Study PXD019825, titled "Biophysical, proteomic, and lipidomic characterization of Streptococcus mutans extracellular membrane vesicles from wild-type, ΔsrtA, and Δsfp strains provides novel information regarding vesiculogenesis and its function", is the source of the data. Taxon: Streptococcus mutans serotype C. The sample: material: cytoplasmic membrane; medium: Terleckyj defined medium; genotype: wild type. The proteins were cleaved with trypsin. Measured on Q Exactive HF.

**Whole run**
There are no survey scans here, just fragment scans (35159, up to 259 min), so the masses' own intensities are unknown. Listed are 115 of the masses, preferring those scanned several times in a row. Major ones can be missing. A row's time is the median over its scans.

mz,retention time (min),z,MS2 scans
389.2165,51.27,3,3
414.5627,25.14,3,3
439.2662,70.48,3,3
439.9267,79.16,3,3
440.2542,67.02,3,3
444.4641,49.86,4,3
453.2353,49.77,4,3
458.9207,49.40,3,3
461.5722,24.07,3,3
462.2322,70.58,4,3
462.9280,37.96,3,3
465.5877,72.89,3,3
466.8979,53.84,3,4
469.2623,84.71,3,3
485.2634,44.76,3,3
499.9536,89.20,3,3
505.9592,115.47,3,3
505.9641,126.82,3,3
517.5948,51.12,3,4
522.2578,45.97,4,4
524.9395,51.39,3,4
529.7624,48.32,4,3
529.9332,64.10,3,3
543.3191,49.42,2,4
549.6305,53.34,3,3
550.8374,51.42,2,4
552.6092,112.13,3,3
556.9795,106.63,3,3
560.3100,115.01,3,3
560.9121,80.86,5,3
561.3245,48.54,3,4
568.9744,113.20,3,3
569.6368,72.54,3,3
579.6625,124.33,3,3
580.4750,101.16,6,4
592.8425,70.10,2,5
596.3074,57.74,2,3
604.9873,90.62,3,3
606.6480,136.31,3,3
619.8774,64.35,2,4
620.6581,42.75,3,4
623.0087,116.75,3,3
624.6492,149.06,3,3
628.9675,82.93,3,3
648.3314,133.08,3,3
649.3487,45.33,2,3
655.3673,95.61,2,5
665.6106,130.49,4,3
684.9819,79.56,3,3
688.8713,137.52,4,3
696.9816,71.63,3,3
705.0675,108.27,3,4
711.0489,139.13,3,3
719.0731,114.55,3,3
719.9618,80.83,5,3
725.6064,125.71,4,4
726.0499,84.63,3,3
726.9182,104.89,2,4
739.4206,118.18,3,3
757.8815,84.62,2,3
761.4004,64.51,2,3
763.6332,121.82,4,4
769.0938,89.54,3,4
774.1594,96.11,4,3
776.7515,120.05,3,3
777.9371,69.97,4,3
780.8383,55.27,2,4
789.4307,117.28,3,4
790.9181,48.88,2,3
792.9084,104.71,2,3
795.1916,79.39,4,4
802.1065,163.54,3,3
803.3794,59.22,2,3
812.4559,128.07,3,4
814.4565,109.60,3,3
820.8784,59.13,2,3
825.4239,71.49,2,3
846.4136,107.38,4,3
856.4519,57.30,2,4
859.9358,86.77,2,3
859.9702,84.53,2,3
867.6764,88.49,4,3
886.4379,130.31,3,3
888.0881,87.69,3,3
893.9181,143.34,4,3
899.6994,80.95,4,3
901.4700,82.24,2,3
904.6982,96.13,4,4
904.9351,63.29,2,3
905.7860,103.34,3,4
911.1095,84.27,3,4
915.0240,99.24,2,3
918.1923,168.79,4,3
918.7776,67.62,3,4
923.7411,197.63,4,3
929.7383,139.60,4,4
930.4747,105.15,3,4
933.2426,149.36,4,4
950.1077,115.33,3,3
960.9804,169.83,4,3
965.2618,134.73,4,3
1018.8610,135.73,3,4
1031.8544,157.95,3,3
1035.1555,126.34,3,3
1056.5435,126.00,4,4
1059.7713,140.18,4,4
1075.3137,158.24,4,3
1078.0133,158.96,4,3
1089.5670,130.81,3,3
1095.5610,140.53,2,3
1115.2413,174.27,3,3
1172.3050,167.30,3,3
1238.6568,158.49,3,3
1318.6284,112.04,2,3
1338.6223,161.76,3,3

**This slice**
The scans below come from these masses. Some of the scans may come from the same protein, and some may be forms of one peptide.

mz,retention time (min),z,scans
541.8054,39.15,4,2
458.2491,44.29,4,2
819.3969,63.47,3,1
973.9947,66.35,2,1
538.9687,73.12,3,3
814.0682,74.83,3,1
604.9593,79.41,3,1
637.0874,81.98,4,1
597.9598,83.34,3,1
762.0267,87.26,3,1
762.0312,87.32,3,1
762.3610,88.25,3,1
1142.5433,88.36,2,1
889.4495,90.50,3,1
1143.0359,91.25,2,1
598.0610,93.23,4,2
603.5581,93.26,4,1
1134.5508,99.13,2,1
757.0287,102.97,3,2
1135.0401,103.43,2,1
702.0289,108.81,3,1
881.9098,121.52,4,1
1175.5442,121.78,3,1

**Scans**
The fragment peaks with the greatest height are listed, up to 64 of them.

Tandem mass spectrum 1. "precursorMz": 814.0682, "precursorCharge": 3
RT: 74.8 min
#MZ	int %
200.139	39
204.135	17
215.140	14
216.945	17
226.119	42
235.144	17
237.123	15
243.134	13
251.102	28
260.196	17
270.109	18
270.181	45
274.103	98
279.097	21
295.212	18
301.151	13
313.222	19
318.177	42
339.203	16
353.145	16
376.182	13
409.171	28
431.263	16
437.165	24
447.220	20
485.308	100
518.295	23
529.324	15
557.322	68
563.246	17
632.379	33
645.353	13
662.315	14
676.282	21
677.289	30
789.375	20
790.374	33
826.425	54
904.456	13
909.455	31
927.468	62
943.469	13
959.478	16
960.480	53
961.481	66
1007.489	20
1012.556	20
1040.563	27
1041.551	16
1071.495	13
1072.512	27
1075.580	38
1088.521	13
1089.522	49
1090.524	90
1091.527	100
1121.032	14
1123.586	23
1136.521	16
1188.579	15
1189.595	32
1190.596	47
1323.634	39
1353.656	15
Putative peptide: RVIGMPGDTITYENDM(+15.99)LSINGK
Assignment confidence: confident, 99%
Interpreted peaks:
ion	m/z
y2+	204.135
int PGD	270.109
int VIG	270.181
int GDT	274.103
y3-NH3+	301.151
y3+	318.177
y4+	431.263
y8++	447.220
y5+	518.295
b5+	557.322
b8+	826.425
b9-H2O+	909.455
b9+	927.468
y9+	1007.489
a10+	1012.556
b10+	1040.563
b11-H2O+	1123.586
y10+	1136.521

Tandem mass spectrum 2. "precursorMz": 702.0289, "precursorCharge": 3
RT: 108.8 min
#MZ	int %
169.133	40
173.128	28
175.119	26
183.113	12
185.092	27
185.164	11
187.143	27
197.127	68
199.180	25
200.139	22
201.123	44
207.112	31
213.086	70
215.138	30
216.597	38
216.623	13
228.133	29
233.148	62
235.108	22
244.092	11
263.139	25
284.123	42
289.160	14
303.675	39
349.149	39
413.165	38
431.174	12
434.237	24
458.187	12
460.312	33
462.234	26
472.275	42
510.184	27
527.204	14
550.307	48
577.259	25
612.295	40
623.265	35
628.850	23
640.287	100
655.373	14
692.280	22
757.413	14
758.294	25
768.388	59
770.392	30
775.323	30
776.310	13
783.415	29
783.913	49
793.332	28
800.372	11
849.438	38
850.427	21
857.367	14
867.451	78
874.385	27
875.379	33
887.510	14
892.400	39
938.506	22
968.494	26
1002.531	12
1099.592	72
Putative peptide: YANLDDTVIPDAENLKVTL
Assignment confidence: confident, 99%
Interpreted peaks:
ion	m/z
a2+	207.112
y2-H2O+	215.138
y2+	233.148
b2+	235.108
int PDA	284.123
b3+	349.149
int PDAE	413.165
int DDTV	431.174
a4+	434.237
int NLDD	458.187
y4+	460.312
b4+	462.234
int PDAEN	527.204
y10++	550.307
b5+	577.259
int PDAENL	640.287
b6+	692.280
b7-H2O+	775.323
b7-NH3+	776.310
b7+	793.332
b8-H2O+	874.385
b8-NH3+	875.379
y8+	887.510
b8+	892.400
y9+	1002.531
y10+	1099.592

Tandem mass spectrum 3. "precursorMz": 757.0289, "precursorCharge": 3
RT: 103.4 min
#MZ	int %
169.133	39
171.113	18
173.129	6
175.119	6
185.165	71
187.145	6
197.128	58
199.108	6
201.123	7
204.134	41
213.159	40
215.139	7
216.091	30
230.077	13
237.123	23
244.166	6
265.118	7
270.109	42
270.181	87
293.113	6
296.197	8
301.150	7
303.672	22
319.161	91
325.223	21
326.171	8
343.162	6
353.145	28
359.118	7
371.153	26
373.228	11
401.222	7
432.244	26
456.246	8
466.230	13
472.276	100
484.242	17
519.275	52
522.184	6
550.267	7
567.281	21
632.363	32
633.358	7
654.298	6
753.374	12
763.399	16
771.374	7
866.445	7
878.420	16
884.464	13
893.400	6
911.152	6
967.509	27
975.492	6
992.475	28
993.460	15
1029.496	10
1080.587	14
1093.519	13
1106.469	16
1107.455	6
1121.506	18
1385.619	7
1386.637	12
Putative peptide: VIGMPGDTITYENDMLSIN(+0.98)GK
Assignment confidence: confident, 99%
Interpreted peaks:
ion	m/z
int IG	171.113
int LS-CO	173.129
a2+	185.165
int TI-CO	187.145
int TI-H2O	197.128
int LS	201.123
y2+	204.134
b2+	213.159
int TI	215.139
int ND	230.077
int TY-CO	237.123
int TY	265.118
int PGD	270.109
b3+	270.181
int YE	293.113
y3-H2O+	301.150
y3+	319.161
int END	359.118
int PGDT	371.153
a4+	373.228
b4+	401.222
y4+	432.244
int PGDTI	484.242
y5+	519.275
int YEND	522.184
y6+	632.363
y7+	763.399
b8+	771.374
b9-H2O+	866.445
y8+	878.420
b9+	884.464
y9+	992.475
y10+	1121.506
y12+	1385.619

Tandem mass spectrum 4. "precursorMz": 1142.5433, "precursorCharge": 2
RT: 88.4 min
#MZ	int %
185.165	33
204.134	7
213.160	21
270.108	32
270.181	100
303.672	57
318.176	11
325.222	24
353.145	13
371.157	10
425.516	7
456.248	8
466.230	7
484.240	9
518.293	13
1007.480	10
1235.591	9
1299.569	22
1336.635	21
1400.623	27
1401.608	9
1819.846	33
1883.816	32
Compared with scan 1, this peptide measures about 156.11 Da lighter. Recurring here: scan 1's y2+, y3+, y5+ and y9+.
Putative peptide: VIGMPGDTITYENDM(+15.99)LSINGK
Assignment confidence: probable, 90%
Interpreted peaks:
ion	m/z
a2+	185.165
y2+	204.134
b2+	213.160
int PGD	270.108
b3+	270.181
y3+	318.176
int PGDT	371.157
int PGDTI	484.240
y5+	518.293
y9+	1007.480
y11-CH4SO+	1235.591
y12-CH4SO+	1336.635
y12+	1400.623

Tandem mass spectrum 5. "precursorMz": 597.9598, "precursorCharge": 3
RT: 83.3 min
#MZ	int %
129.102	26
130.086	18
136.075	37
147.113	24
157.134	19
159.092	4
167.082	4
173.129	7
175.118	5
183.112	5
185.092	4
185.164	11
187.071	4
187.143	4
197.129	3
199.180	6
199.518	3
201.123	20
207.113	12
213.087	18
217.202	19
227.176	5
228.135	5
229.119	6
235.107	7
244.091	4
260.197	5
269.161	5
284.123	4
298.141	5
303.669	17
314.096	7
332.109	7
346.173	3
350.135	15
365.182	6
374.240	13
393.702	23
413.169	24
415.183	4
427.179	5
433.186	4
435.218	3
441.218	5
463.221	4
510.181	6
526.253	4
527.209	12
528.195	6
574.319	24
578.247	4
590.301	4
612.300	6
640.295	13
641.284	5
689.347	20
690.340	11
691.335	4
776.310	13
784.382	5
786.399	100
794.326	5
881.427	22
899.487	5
Putative peptide: YAN(+0.98)LDDTVIPDAENLK
Assignment confidence: confident, 99%
Interpreted peaks:
ion	m/z
y1-H2O+	129.102
y1-NH3+	130.086
immonium Y	136.075
y1+	147.113
int TV-CO	173.129
int TV-H2O	183.112
int PD-CO	185.092
int AN(+0.98)	187.071
int TV	201.123
a2+	207.113
int PD	213.087
int NL	228.135
int N(+0.98)L	229.119
b2+	235.107
int EN	244.091
y2+	260.197
int PDA	284.123
int DDT-H2O	314.096
int DDT	332.109
b3+	350.135
y3+	374.240
y7++	393.702
int PDAE	413.169
int AN(+0.98)LD	415.183
b4+	463.221
int PDAEN	527.209
y5+	574.319
b5+	578.247
int PDAENL	640.295
y6+	689.347
b7-H2O+	776.310
y7+	786.399
b7+	794.326
y8+	899.487

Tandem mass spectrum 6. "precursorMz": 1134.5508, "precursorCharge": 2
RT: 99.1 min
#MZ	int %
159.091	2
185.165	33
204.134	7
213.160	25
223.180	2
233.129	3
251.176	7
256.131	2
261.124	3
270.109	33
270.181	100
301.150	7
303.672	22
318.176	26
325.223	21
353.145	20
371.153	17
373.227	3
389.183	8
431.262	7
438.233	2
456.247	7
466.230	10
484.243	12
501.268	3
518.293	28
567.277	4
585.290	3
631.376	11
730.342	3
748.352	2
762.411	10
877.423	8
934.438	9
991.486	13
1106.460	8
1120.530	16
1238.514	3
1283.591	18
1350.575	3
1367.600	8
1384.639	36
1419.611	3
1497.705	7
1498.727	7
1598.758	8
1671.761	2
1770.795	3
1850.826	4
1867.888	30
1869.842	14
Relative to scan 3, the neutral mass is about 0.98 Da lighter. The peaks in common include scan 3's b2+, b3+ and y2+. Shifted by that mass: that scan's y3+ to 318.176, y4+ to 431.262, y5+ to 518.293, y6+ to 631.376, y7+ to 762.411.
Putative peptide: VIGMPGDTITYENDMLSINGK
Assignment confidence: confident, 99%
Interpreted peaks:
ion	m/z
a2+	185.165
y2+	204.134
b2+	213.160
int PGD	270.109
b3+	270.181
y3-NH3+	301.150
y3+	318.176
int PGDT	371.153
y4+	431.262
y5-NH3+	501.268
y5+	518.293
int PGDTIT	585.290
y6+	631.376
y7+	762.411
y17++	934.438
y9+	991.486
y10+	1120.530
y11+	1283.591
y12-NH3+	1367.600
y12+	1384.639
y14+	1598.758

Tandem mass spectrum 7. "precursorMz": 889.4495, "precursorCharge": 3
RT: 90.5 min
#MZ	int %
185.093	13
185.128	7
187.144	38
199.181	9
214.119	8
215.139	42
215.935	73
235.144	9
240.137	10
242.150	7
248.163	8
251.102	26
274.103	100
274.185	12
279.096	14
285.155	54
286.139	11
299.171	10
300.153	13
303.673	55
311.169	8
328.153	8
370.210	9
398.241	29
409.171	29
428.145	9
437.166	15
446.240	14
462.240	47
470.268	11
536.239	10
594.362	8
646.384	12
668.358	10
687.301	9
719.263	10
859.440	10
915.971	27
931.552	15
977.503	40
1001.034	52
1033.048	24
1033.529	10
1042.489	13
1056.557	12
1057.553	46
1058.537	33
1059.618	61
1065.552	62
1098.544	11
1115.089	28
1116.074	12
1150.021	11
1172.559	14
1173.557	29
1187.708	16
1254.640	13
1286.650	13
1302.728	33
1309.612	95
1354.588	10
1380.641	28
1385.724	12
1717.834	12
Putative peptide: LTPINDADIEQAHIDAINFAIEDK
Assignment confidence: possible, 40%
Interpreted peaks:
ion	m/z
a2+	187.144
b2+	215.139
b16++	859.440
b17++	915.971
y12+	1385.724
b16+	1717.834

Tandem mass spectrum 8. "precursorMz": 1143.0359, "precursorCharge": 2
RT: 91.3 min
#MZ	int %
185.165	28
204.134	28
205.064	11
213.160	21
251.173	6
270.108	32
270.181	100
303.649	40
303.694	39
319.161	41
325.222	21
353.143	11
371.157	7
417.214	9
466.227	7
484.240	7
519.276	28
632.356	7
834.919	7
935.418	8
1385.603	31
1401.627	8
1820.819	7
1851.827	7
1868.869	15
Relative to scan 4, this peptide measures about 0.99 Da heavier. Shared peaks include scan 4's b2+, b3+ and y2+. Moved by the same mass: that scan's y3+ to 319.161, y5+ to 519.276.
Putative peptide: VIGM(+15.99)PGDTITYENDMLSIN(+0.98)GK
Assignment confidence: probable, 90%
Interpreted peaks:
ion	m/z
a2+	185.165
y2+	204.134
int GM(+15.99)	205.064
b2+	213.160
int PGD	270.108
b3+	270.181
y3+	319.161
int PGDT	371.157
b4+	417.214
int PGDTI	484.240
y5+	519.276
y6+	632.356
y12+	1385.603
y17-NH3+	1851.827
y17+	1868.869

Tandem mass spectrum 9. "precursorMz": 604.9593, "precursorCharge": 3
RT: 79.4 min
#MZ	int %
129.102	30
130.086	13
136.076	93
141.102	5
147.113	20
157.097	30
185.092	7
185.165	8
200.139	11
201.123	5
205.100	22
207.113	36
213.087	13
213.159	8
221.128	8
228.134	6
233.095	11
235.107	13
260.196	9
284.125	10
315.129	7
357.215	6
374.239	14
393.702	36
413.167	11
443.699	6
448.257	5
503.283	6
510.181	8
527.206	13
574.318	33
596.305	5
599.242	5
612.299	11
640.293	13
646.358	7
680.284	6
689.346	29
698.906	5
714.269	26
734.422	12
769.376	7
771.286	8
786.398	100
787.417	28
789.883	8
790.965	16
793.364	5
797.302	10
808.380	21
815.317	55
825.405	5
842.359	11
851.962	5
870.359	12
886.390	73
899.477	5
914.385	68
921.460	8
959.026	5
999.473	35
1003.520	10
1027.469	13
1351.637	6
Compared with scan 5, the neutral mass is about 21.00 Da heavier. The peaks in common include that scan's y1+, y2+, y3+, y5+, y6+, y7+, y7++ and y8+. Moved by the same mass: that scan's b7+ to 815.317.
Putative peptide: YANLDDTVIPDAENLK + a sodium ion in place of a proton (+21.982 Da) (site open)
Assignment confidence: probable, 90%
Interpreted peaks:
ion	m/z
y1-H2O+	129.102
y1-NH3+	130.086
immonium Y	136.076
y1+	147.113
int PD-CO	185.092
int VI-CO	185.165
int NL-CO	200.139
int TV	201.123
a2+	207.113
int PD	213.087
int VI	213.159
int NL	228.134
b2+	235.107
y2+	260.196
int PDA	284.125
int AEN	315.129
y3-NH3+	357.215
y3+	374.239
y7++	393.702
int PDAE	413.167
y4+	503.283
int PDAEN	527.206
y5+	574.318
int PDAENL	640.293
y6+	689.346
b6+	714.269
y7-NH3+	769.376
y7+	786.398
y14++	789.883
b7-H2O+	797.302
b7+	815.317
y15++	825.405
a8+	886.390
y8+	899.477
b8+	914.385
a9+	999.473
b9+	1027.469
y12+	1351.637

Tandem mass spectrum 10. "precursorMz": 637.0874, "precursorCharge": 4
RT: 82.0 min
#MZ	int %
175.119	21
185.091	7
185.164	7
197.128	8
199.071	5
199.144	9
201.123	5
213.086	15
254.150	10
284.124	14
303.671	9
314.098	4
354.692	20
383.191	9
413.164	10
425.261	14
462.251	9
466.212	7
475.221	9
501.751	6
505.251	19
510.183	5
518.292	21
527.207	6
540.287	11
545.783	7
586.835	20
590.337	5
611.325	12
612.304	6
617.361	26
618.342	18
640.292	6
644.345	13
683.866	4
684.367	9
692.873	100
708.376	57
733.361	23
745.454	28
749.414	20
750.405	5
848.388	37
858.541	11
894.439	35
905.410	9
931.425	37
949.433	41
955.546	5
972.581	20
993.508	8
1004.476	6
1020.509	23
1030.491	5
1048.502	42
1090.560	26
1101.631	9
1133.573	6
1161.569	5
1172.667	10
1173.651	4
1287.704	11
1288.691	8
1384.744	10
Putative peptide: RYANLDDTVIPDAENLKVTLER
Assignment confidence: confident, 99%
Interpreted peaks:
ion	m/z
y1+	175.119
int PD-CO	185.091
int TV	201.123
int PD	213.086
int PDA	284.124
int PDAE	413.164
y12+++	462.251
b8-H2O++	466.212
b8++	475.221
b4+	505.251
y4+	518.292
int PDAEN	527.207
y10++	586.835
y5+	617.361
int PDAENL	640.292
y11++	644.345
y12-H2O++	683.866
y12-NH3++	684.367
y12++	692.873
b6+	733.361
y6+	745.454
y13++	749.414
b7+	848.388
y7+	858.541
b8-H2O+	931.425
b8+	949.433
y8-NH3+	955.546
y8+	972.581
a9+	1020.509
b9-H2O+	1030.491
b9+	1048.502
y9+	1101.631
y10+	1172.667
y12+	1384.744
Likely interfering peptide: VVC(+57.02)TGDFKFDWTPVGEPADIHR (4+), giving b2+ 199.144, y3+ 425.261, y4+ 540.287, y5+ 611.325, y6+ 708.376, y8+ 894.439, y9+ 993.508, y10+ 1090.560

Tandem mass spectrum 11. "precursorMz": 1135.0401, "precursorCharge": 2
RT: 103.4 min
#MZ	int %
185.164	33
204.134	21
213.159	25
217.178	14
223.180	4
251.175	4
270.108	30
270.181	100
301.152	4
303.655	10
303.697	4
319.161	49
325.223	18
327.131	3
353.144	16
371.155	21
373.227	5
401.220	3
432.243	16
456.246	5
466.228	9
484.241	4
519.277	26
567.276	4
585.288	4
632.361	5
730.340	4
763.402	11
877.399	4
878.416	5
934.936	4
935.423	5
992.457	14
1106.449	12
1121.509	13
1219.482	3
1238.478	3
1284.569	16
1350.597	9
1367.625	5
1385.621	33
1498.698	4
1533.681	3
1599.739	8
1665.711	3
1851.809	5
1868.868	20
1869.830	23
The same neutral mass as scan 3, at another charge and at about the same time. Shared peaks include that scan's y4+, y5+, y6+, y7+, y8+, y9+, y10+ and y12+.
Putative peptide: VIGMPGDTITYENDMLSIN(+0.98)GK
Assignment confidence: confident, 99%
Interpreted peaks:
ion	m/z
a2+	185.164
y2+	204.134
b2+	213.159
int PGD	270.108
b3+	270.181
y3-H2O+	301.152
y3+	319.161
int PGDT	371.155
a4+	373.227
b4+	401.220
y4+	432.243
int PGDTI	484.241
y5+	519.277
int PGDTIT	585.288
y6+	632.361
y7+	763.402
y16-H2O++	877.399
y8+	878.416
y17++	934.936
y9+	992.457
y10+	1121.509
y11+	1284.569
y12-H2O+	1367.625
y12+	1385.621
y13+	1498.698
y14+	1599.739
y17-NH3+	1851.809
y17+	1868.868

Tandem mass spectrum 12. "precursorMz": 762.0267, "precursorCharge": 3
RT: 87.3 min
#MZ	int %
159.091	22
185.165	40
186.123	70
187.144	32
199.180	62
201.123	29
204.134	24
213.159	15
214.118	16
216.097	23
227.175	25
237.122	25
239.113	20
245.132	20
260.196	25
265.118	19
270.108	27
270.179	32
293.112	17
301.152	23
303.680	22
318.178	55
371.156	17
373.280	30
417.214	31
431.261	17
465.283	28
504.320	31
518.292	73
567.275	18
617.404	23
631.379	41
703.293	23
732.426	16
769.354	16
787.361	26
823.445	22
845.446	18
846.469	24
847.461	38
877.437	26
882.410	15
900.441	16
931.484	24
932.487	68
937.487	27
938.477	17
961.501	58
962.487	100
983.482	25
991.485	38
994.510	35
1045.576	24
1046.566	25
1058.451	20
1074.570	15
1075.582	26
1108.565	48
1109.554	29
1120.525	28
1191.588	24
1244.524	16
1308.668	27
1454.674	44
The same neutral mass as scan 4, in a different charge state. A modification may sit on another residue here, which would move the fragments between the two sites. The peaks in common include that scan's b2+, b3+, y2+, y3+ and y5+.
Putative peptide: VIGM(+15.99)PGDTITYENDMLSINGK
Assignment confidence: probable, 90%
Interpreted peaks:
ion	m/z
a2+	185.165
y2-H2O+	186.123
y2+	204.134
b2+	213.159
int PGD	270.108
b3+	270.179
y3-NH3+	301.152
y3+	318.178
int PGDT	371.156
b4+	417.214
y4+	431.261
y5+	518.292
y6+	631.379
b8-H2O+	769.354
b8+	787.361
y8+	877.437
b9+	900.441
b10-H2O+	983.482
y9+	991.485
y10+	1120.525

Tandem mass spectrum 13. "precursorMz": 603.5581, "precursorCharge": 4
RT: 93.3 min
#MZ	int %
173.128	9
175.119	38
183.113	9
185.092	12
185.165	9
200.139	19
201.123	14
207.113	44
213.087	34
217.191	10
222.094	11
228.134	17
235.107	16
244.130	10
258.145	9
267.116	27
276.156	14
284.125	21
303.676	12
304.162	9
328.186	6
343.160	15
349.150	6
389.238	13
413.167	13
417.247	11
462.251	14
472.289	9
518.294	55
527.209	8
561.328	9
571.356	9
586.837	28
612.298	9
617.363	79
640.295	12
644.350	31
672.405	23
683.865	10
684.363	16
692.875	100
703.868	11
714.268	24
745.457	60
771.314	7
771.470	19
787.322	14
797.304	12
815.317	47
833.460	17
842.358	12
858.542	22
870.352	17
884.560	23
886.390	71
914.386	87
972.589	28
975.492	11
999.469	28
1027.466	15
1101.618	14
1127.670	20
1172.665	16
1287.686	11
Relative to scan 9, the neutral mass is about 598.35 Da heavier. Recurring here: that scan's b2+, b6+, b7+, b8+ and b9+. Moved by the same mass: that scan's y1+ to 745.457 (y6+ here), y2+ to 858.542 (y7+ here), y3+ to 972.589 (y8+ here), y4+ to 1101.618 (y9+ here), y5+ to 1172.665 (y10+ here).
Putative peptide: YANLDDTVIPDAENLKVTLER, carrying a sodium ion in place of a proton (+21.982 Da) at an undetermined site
Assignment confidence: probable, 90%
Interpreted peaks:
ion	m/z
int TV-CO	173.128
y1+	175.119
int TV-H2O	183.113
int PD-CO	185.092
int NL-CO	200.139
int TV	201.123
a2+	207.113
int PD	213.087
int NL	228.134
b2+	235.107
int PDA	284.125
y2+	304.162
b3+	349.150
int PDAE	413.167
y3+	417.247
y12+++	462.251
y4+	518.294
int PDAEN	527.209
y10++	586.837
y5+	617.363
int PDAENL	640.295
y11++	644.350
y12-H2O++	683.865
y12-NH3++	684.363
y12++	692.875
b6+	714.268
y6+	745.457
a7+	787.322
b7-H2O+	797.304
b7+	815.317
y7+	858.542
a8+	886.390
b8+	914.386
y8+	972.589
y17++	975.492
a9+	999.469
b9+	1027.466
y9+	1101.618
y10+	1172.665
y11+	1287.686

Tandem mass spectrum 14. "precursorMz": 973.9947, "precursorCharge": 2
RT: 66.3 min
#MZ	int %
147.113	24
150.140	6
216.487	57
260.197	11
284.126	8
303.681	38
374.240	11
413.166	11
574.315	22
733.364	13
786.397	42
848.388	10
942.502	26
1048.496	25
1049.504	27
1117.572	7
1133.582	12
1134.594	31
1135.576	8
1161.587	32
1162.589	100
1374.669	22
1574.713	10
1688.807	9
Relative to scan 10, the neutral mass is about 598.35 Da lighter. Recurring here: scan 10's b6+, b7+ and b9+. Moved by the same mass: scan 10's y6+ to 147.113 (y1+ here), y7+ to 260.197 (y2+ here), y8+ to 374.240 (y3+ here), y10+ to 574.315 (y5+ here), y12+ to 786.397 (y7+ here).
Putative peptide: RYANLDDTVIPDAENLK
Assignment confidence: confident, 99%
Interpreted peaks:
ion	m/z
y1+	147.113
y2+	260.197
int PDA	284.126
y3+	374.240
int PDAE	413.166
y5+	574.315
b6+	733.364
y7+	786.397
b7+	848.388
b9+	1048.496
b9+ M+1	1049.504
b10+	1161.587

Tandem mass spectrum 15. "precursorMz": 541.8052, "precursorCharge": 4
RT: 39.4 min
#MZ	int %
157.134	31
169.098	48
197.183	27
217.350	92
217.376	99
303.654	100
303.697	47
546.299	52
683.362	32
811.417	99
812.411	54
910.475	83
Putative peptide: IAPALKDGKNVFVGAHGNSIR
Assignment confidence: possible, 60%
Interpreted peaks:
ion	m/z
a2+	157.134
y5+	546.299
y6+	683.362
y8+	811.417
y9+	910.475

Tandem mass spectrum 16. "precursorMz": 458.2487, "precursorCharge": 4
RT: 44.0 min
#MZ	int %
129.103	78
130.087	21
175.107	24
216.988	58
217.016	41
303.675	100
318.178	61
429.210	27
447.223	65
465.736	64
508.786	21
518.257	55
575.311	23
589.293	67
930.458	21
Putative peptide: TTSIKHFDIVVAAEGNK
Assignment confidence: probable, 90%
Interpreted peaks:
ion	m/z
y1-H2O+	129.103
y1-NH3+	130.087
a2+	175.107
y3+	318.178
y4-H2O+	429.210
y4+	447.223
b8++	465.736
y5+	518.257
y6+	589.293
b8+	930.458

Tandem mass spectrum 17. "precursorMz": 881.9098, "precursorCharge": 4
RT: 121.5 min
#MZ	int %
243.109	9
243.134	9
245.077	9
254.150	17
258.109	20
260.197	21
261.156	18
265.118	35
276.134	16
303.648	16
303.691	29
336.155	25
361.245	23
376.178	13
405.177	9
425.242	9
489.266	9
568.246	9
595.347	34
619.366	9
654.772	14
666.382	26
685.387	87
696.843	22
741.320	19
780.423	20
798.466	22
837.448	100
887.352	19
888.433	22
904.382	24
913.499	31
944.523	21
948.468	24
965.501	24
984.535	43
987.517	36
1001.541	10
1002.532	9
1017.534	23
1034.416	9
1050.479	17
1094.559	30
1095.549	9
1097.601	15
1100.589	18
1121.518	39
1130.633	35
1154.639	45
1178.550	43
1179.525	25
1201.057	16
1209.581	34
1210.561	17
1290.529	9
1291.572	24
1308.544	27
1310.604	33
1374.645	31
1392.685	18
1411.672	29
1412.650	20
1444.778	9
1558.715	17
Putative peptide: TYAYNQYFQELASQSTAFTTDEQGNASFTIK
Assignment confidence: confident, 99%
Interpreted peaks:
ion	m/z
int NQ	243.109
int EL	243.134
int DE	245.077
int QE	258.109
y2+	260.197
b2+	265.118
int FQ	276.134
b3+	336.155
y3+	361.245
int FQE	405.177
y5+	595.347
y6+	666.382
b6+	741.320
y7+	780.423
y8+	837.448
b7-NH3+	887.352
b7+	904.382
y9-NH3+	948.468
y9+	965.501
b8-NH3+	1034.416
y10+	1094.559
b9+	1179.525
y11+	1209.581
b10-H2O+	1290.529
b10+	1308.544
y12+	1310.604
y13+	1411.672
y14+	1558.715
Likely interfering peptide: DLGYYHSTLAGLTVGIADIPVIDNK (3+), giving y2+ 261.156, y4+ 489.266, y6+ 685.387, y8+ 913.499, y9+ 984.535, y11+ 1154.639, b11+ 1178.550, b13+ 1392.685

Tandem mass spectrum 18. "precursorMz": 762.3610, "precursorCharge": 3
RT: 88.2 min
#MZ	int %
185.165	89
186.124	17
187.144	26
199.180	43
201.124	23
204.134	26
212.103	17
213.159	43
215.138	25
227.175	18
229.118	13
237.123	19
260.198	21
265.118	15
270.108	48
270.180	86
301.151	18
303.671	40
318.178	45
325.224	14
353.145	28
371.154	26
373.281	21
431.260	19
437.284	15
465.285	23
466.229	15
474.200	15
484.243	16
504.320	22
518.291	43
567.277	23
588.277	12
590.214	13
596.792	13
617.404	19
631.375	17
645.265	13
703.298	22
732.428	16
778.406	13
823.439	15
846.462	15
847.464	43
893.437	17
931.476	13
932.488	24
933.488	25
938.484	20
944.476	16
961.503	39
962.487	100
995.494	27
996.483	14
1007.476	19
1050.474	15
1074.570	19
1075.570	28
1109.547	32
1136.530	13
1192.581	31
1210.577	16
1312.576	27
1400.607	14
Putative peptide: VIGMPGDTITYENDM(+15.99)LSINGK as its M+1 isotope
Assignment confidence: confident, 98%
Interpreted peaks:
ion	m/z
a2+	185.165
y2-H2O+	186.124
y2+	204.134
b2+	213.159
int PGD	270.108
b3+	270.180
y3-NH3+	301.151
y3+	318.178
int PGDT	371.154
y4+	431.260
y5+	518.291
y6+	631.375
y7+	778.406
y8+	893.437
y9+	1007.476
y10+	1136.530

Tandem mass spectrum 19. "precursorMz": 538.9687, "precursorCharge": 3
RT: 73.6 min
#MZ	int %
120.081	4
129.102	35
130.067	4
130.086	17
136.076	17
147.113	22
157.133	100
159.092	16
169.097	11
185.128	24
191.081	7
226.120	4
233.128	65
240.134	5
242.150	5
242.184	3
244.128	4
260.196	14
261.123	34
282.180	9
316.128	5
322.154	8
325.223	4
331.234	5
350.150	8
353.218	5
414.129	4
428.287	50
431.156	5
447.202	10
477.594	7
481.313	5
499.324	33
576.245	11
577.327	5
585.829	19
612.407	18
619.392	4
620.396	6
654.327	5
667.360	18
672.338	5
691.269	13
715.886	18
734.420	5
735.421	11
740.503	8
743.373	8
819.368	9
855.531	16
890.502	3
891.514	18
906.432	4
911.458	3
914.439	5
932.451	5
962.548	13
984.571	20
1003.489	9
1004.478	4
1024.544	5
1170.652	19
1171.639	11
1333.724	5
Putative peptide: ALPYWEDKIAPALK
Assignment confidence: confident, 99%
Interpreted peaks:
ion	m/z
y1-H2O+	129.102
y1-NH3+	130.086
immonium Y	136.076
y1+	147.113
a2+	157.133
immonium W	159.092
int AP	169.097
b2+	185.128
int PY-CO	233.128
int APA	240.134
int DK	244.128
y2+	260.196
int PY	261.123
b3+	282.180
int WE	316.128
int YW-CO	322.154
y3+	331.234
int YW	350.150
int IAPA	353.218
y4+	428.287
int WED	431.156
int PYW	447.202
y12+++	477.594
y5+	499.324
int PYWE	576.245
y10++	585.829
y6+	612.407
y11++	667.360
int PYWED	691.269
y12++	715.886
y7+	740.503
int PYWEDK	819.368
y8+	855.531
y9+	984.571
b8+	1003.489
y10+	1170.652
y11+	1333.724

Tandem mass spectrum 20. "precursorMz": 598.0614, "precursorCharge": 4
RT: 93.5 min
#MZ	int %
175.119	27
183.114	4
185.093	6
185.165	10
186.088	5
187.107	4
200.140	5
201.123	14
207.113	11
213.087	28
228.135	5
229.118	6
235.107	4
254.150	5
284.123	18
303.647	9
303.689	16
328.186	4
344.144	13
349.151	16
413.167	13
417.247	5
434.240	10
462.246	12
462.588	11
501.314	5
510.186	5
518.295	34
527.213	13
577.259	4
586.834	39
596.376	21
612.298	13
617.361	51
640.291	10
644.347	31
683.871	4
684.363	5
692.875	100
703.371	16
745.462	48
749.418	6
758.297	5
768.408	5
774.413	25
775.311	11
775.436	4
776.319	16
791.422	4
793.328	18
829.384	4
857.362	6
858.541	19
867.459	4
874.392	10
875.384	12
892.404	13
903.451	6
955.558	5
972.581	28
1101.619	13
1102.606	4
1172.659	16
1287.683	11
Compared with scan 13, the neutral mass is about 21.99 Da lighter. Recurring here: that scan's y8+, y9+, y10+, y10++, y11+, y11++, y12++ and y12+++. Shifted by that mass: that scan's b7+ to 793.328, b8+ to 892.404.
Putative peptide: YANLDDTVIPDAENLKVTLER
Assignment confidence: confident, 99%
Interpreted peaks:
ion	m/z
y1+	175.119
int TV-H2O	183.114
int PD-CO	185.093
int AN	186.088
int NL-CO	200.140
int TV	201.123
a2+	207.113
int PD	213.087
int NL	228.135
int LD	229.118
b2+	235.107
int PDA	284.123
int LDD	344.144
b3+	349.151
int PDAE	413.167
y3+	417.247
y12+++	462.246
y4+	518.295
b5+	577.259
y10++	586.834
y5+	617.361
int PDAENL	640.291
y11++	644.347
y12-H2O++	683.871
y12-NH3++	684.363
y12++	692.875
y6+	745.462
y13++	749.418
b7-H2O+	775.311
b7-NH3+	776.319
b7+	793.328
y7+	858.541
b8-H2O+	874.392
b8-NH3+	875.384
b8+	892.404
y8-NH3+	955.558
y8+	972.581
y9+	1101.619
y10+	1172.659
y11+	1287.683

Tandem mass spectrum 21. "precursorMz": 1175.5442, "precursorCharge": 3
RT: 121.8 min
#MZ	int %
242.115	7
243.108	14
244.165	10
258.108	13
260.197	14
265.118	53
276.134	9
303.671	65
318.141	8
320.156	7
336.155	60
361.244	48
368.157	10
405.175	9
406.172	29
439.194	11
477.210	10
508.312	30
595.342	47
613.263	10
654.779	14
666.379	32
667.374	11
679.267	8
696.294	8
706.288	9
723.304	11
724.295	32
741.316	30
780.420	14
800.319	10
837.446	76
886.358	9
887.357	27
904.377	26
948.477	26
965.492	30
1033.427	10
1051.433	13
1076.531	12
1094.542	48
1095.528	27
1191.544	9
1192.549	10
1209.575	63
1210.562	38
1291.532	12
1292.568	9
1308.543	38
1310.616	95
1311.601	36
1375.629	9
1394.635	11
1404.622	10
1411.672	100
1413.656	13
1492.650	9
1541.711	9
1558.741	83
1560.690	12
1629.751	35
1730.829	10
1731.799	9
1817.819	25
Same neutral mass as scan 17, in a different charge state and at about the same time. Shared peaks include scan 17's y7+, y8+, y9+, y10+, y11+, y12+, y13+ and y14+.
Putative peptide: TYAYNQYFQELASQSTAFTTDEQGNASFTIK
Assignment confidence: confident, 99%
Interpreted peaks:
ion	m/z
int NQ	243.108
int QE	258.108
y2+	260.197
b2+	265.118
int FQ	276.134
b3-H2O+	318.141
b3+	336.155
y3+	361.244
int FQE	405.175
int YNQ	406.172
int QYF	439.194
int AYNQ	477.210
y4+	508.312
y5+	595.342
b5+	613.263
y6+	666.379
b6-H2O+	723.304
b6-NH3+	724.295
b6+	741.316
y7+	780.420
y8+	837.446
b7-H2O+	886.358
b7-NH3+	887.357
b7+	904.377
y9-NH3+	948.477
y9+	965.492
b8-H2O+	1033.427
b8+	1051.433
y10-H2O+	1076.531
y10+	1094.542
y11-H2O+	1191.544
y11-NH3+	1192.549
y11+	1209.575
b10-NH3+	1291.532
b10+	1308.543
y12+	1310.616
y13-NH3+	1394.635
b11-NH3+	1404.622
y13+	1411.672
b12+	1492.650
y14-NH3+	1541.711
y14+	1558.741
y15+	1629.751
y16+	1730.829
y17+	1817.819

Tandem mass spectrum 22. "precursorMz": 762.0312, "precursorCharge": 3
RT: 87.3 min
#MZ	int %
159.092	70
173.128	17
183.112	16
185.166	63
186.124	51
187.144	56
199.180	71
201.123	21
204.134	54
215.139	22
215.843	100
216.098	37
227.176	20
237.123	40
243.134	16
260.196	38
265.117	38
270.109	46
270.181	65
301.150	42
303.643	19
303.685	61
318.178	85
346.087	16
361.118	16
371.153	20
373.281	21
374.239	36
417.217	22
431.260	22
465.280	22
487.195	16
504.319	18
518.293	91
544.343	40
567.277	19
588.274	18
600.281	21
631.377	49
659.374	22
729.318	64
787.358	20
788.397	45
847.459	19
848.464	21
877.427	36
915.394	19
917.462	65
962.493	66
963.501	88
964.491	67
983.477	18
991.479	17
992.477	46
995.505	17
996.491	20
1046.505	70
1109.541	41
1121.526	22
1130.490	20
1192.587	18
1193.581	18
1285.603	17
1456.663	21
The same neutral mass as scan 4, at another charge. A modification may sit on another residue here, which would move the fragments between the two sites. The peaks in common include that scan's b3+, y2+, y3+ and y5+.
Putative peptide: VIGM(+15.99)PGDTITYENDMLSINGK
Assignment confidence: confident, 99%
Interpreted peaks:
ion	m/z
a2+	185.166
y2-H2O+	186.124
y2+	204.134
int PGD	270.109
b3+	270.181
y3-NH3+	301.150
y3+	318.178
int NDM	361.118
int PGDT	371.153
b4+	417.217
y4+	431.260
y5+	518.293
y6+	631.377
b8+	787.358
b10-H2O+	983.477
y9+	991.479

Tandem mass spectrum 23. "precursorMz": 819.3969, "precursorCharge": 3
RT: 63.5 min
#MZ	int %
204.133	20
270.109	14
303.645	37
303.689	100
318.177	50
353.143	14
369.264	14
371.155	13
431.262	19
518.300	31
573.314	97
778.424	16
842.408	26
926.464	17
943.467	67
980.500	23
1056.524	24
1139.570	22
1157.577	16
Against scan 1, this peptide measures about 15.99 Da heavier. Recurring here: scan 1's y2+, y3+, y4+ and y5+. Moved by the same mass: that scan's b5+ to 573.314, b8+ to 842.408, b9+ to 943.467.
Putative peptide: RVIGM(+15.99)PGDTITYENDM(+15.99)LSINGK
Assignment confidence: probable, 90%
Interpreted peaks:
ion	m/z
y2+	204.133
int PGD	270.109
y3+	318.177
b3+	369.264
int PGDT	371.155
y4+	431.262
y5+	518.300
b5+	573.314
y7+	778.424
b8+	842.408
b9+	943.467
b11-H2O+	1139.570
b11+	1157.577

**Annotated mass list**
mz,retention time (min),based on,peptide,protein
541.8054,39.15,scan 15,IAPALKDGKNVFVGAHGNSIR (uncertain),"gpmA, if the peptide is right"
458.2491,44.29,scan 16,TTSIKHFDIVVAAEGNK,lepB
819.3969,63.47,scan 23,RVIGM(+15.99)PGDTITYENDM(+15.99)LSINGK,lepB
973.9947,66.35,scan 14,RYANLDDTVIPDAENLK,gpmA
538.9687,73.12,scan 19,ALPYWEDKIAPALK,gpmA
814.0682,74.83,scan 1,RVIGMPGDTITYENDM(+15.99)LSINGK,lepB
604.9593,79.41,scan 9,YANLDDTVIPDAENLK + a sodium ion in place of a proton (+21.982 Da) (site open),gpmA
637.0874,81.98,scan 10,RYANLDDTVIPDAENLKVTLER,gpmA
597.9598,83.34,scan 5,YAN(+0.98)LDDTVIPDAENLK,gpmA
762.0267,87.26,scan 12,VIGM(+15.99)PGDTITYENDMLSINGK,lepB
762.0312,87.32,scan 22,VIGM(+15.99)PGDTITYENDMLSINGK,lepB
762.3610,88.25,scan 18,VIGMPGDTITYENDM(+15.99)LSINGK as its M+1 isotope,lepB
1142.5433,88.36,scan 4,VIGMPGDTITYENDM(+15.99)LSINGK,lepB
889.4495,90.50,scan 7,LTPINDADIEQAHIDAINFAIEDK (only a guess),"YobI-like P-loop NTPase domain-containing protein (Q8DT19), if the peptide is right"
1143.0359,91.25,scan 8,VIGM(+15.99)PGDTITYENDMLSIN(+0.98)GK,lepB
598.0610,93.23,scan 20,YANLDDTVIPDAENLKVTLER,gpmA
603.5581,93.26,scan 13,YANLDDTVIPDAENLKVTLER with a sodium ion in place of a proton (+21.982 Da) (unlocalised),gpmA
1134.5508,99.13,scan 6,VIGMPGDTITYENDMLSINGK,lepB
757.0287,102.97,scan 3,VIGMPGDTITYENDMLSIN(+0.98)GK,lepB
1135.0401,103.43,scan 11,VIGMPGDTITYENDMLSIN(+0.98)GK,lepB
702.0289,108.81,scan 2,YANLDDTVIPDAENLKVTL,gpmA
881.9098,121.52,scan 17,TYAYNQYFQELASQSTAFTTDEQGNASFTIK,lepB
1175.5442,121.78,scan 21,TYAYNQYFQELASQSTAFTTDEQGNASFTIK,lepB

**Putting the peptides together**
- Scans 1, 3, 4, 6, 8, 11, 12, 16, 17, 18, 21, 22 and 23: 4 peptides of Signal peptidase I (lepB, A0AAX1K2A8). These scans cover residues 51-67, 72-93 and 115-145 of its 195 residues.
- Scans 2, 5, 9, 10, 13, 14, 19 and 20: 6 peptides of 2,3-bisphosphoglycerate-dependent phosphoglycerate mutase (gpmA, P59161). These scans cover residues 137-172 of its 230 residues. Scan 15 may belong here too.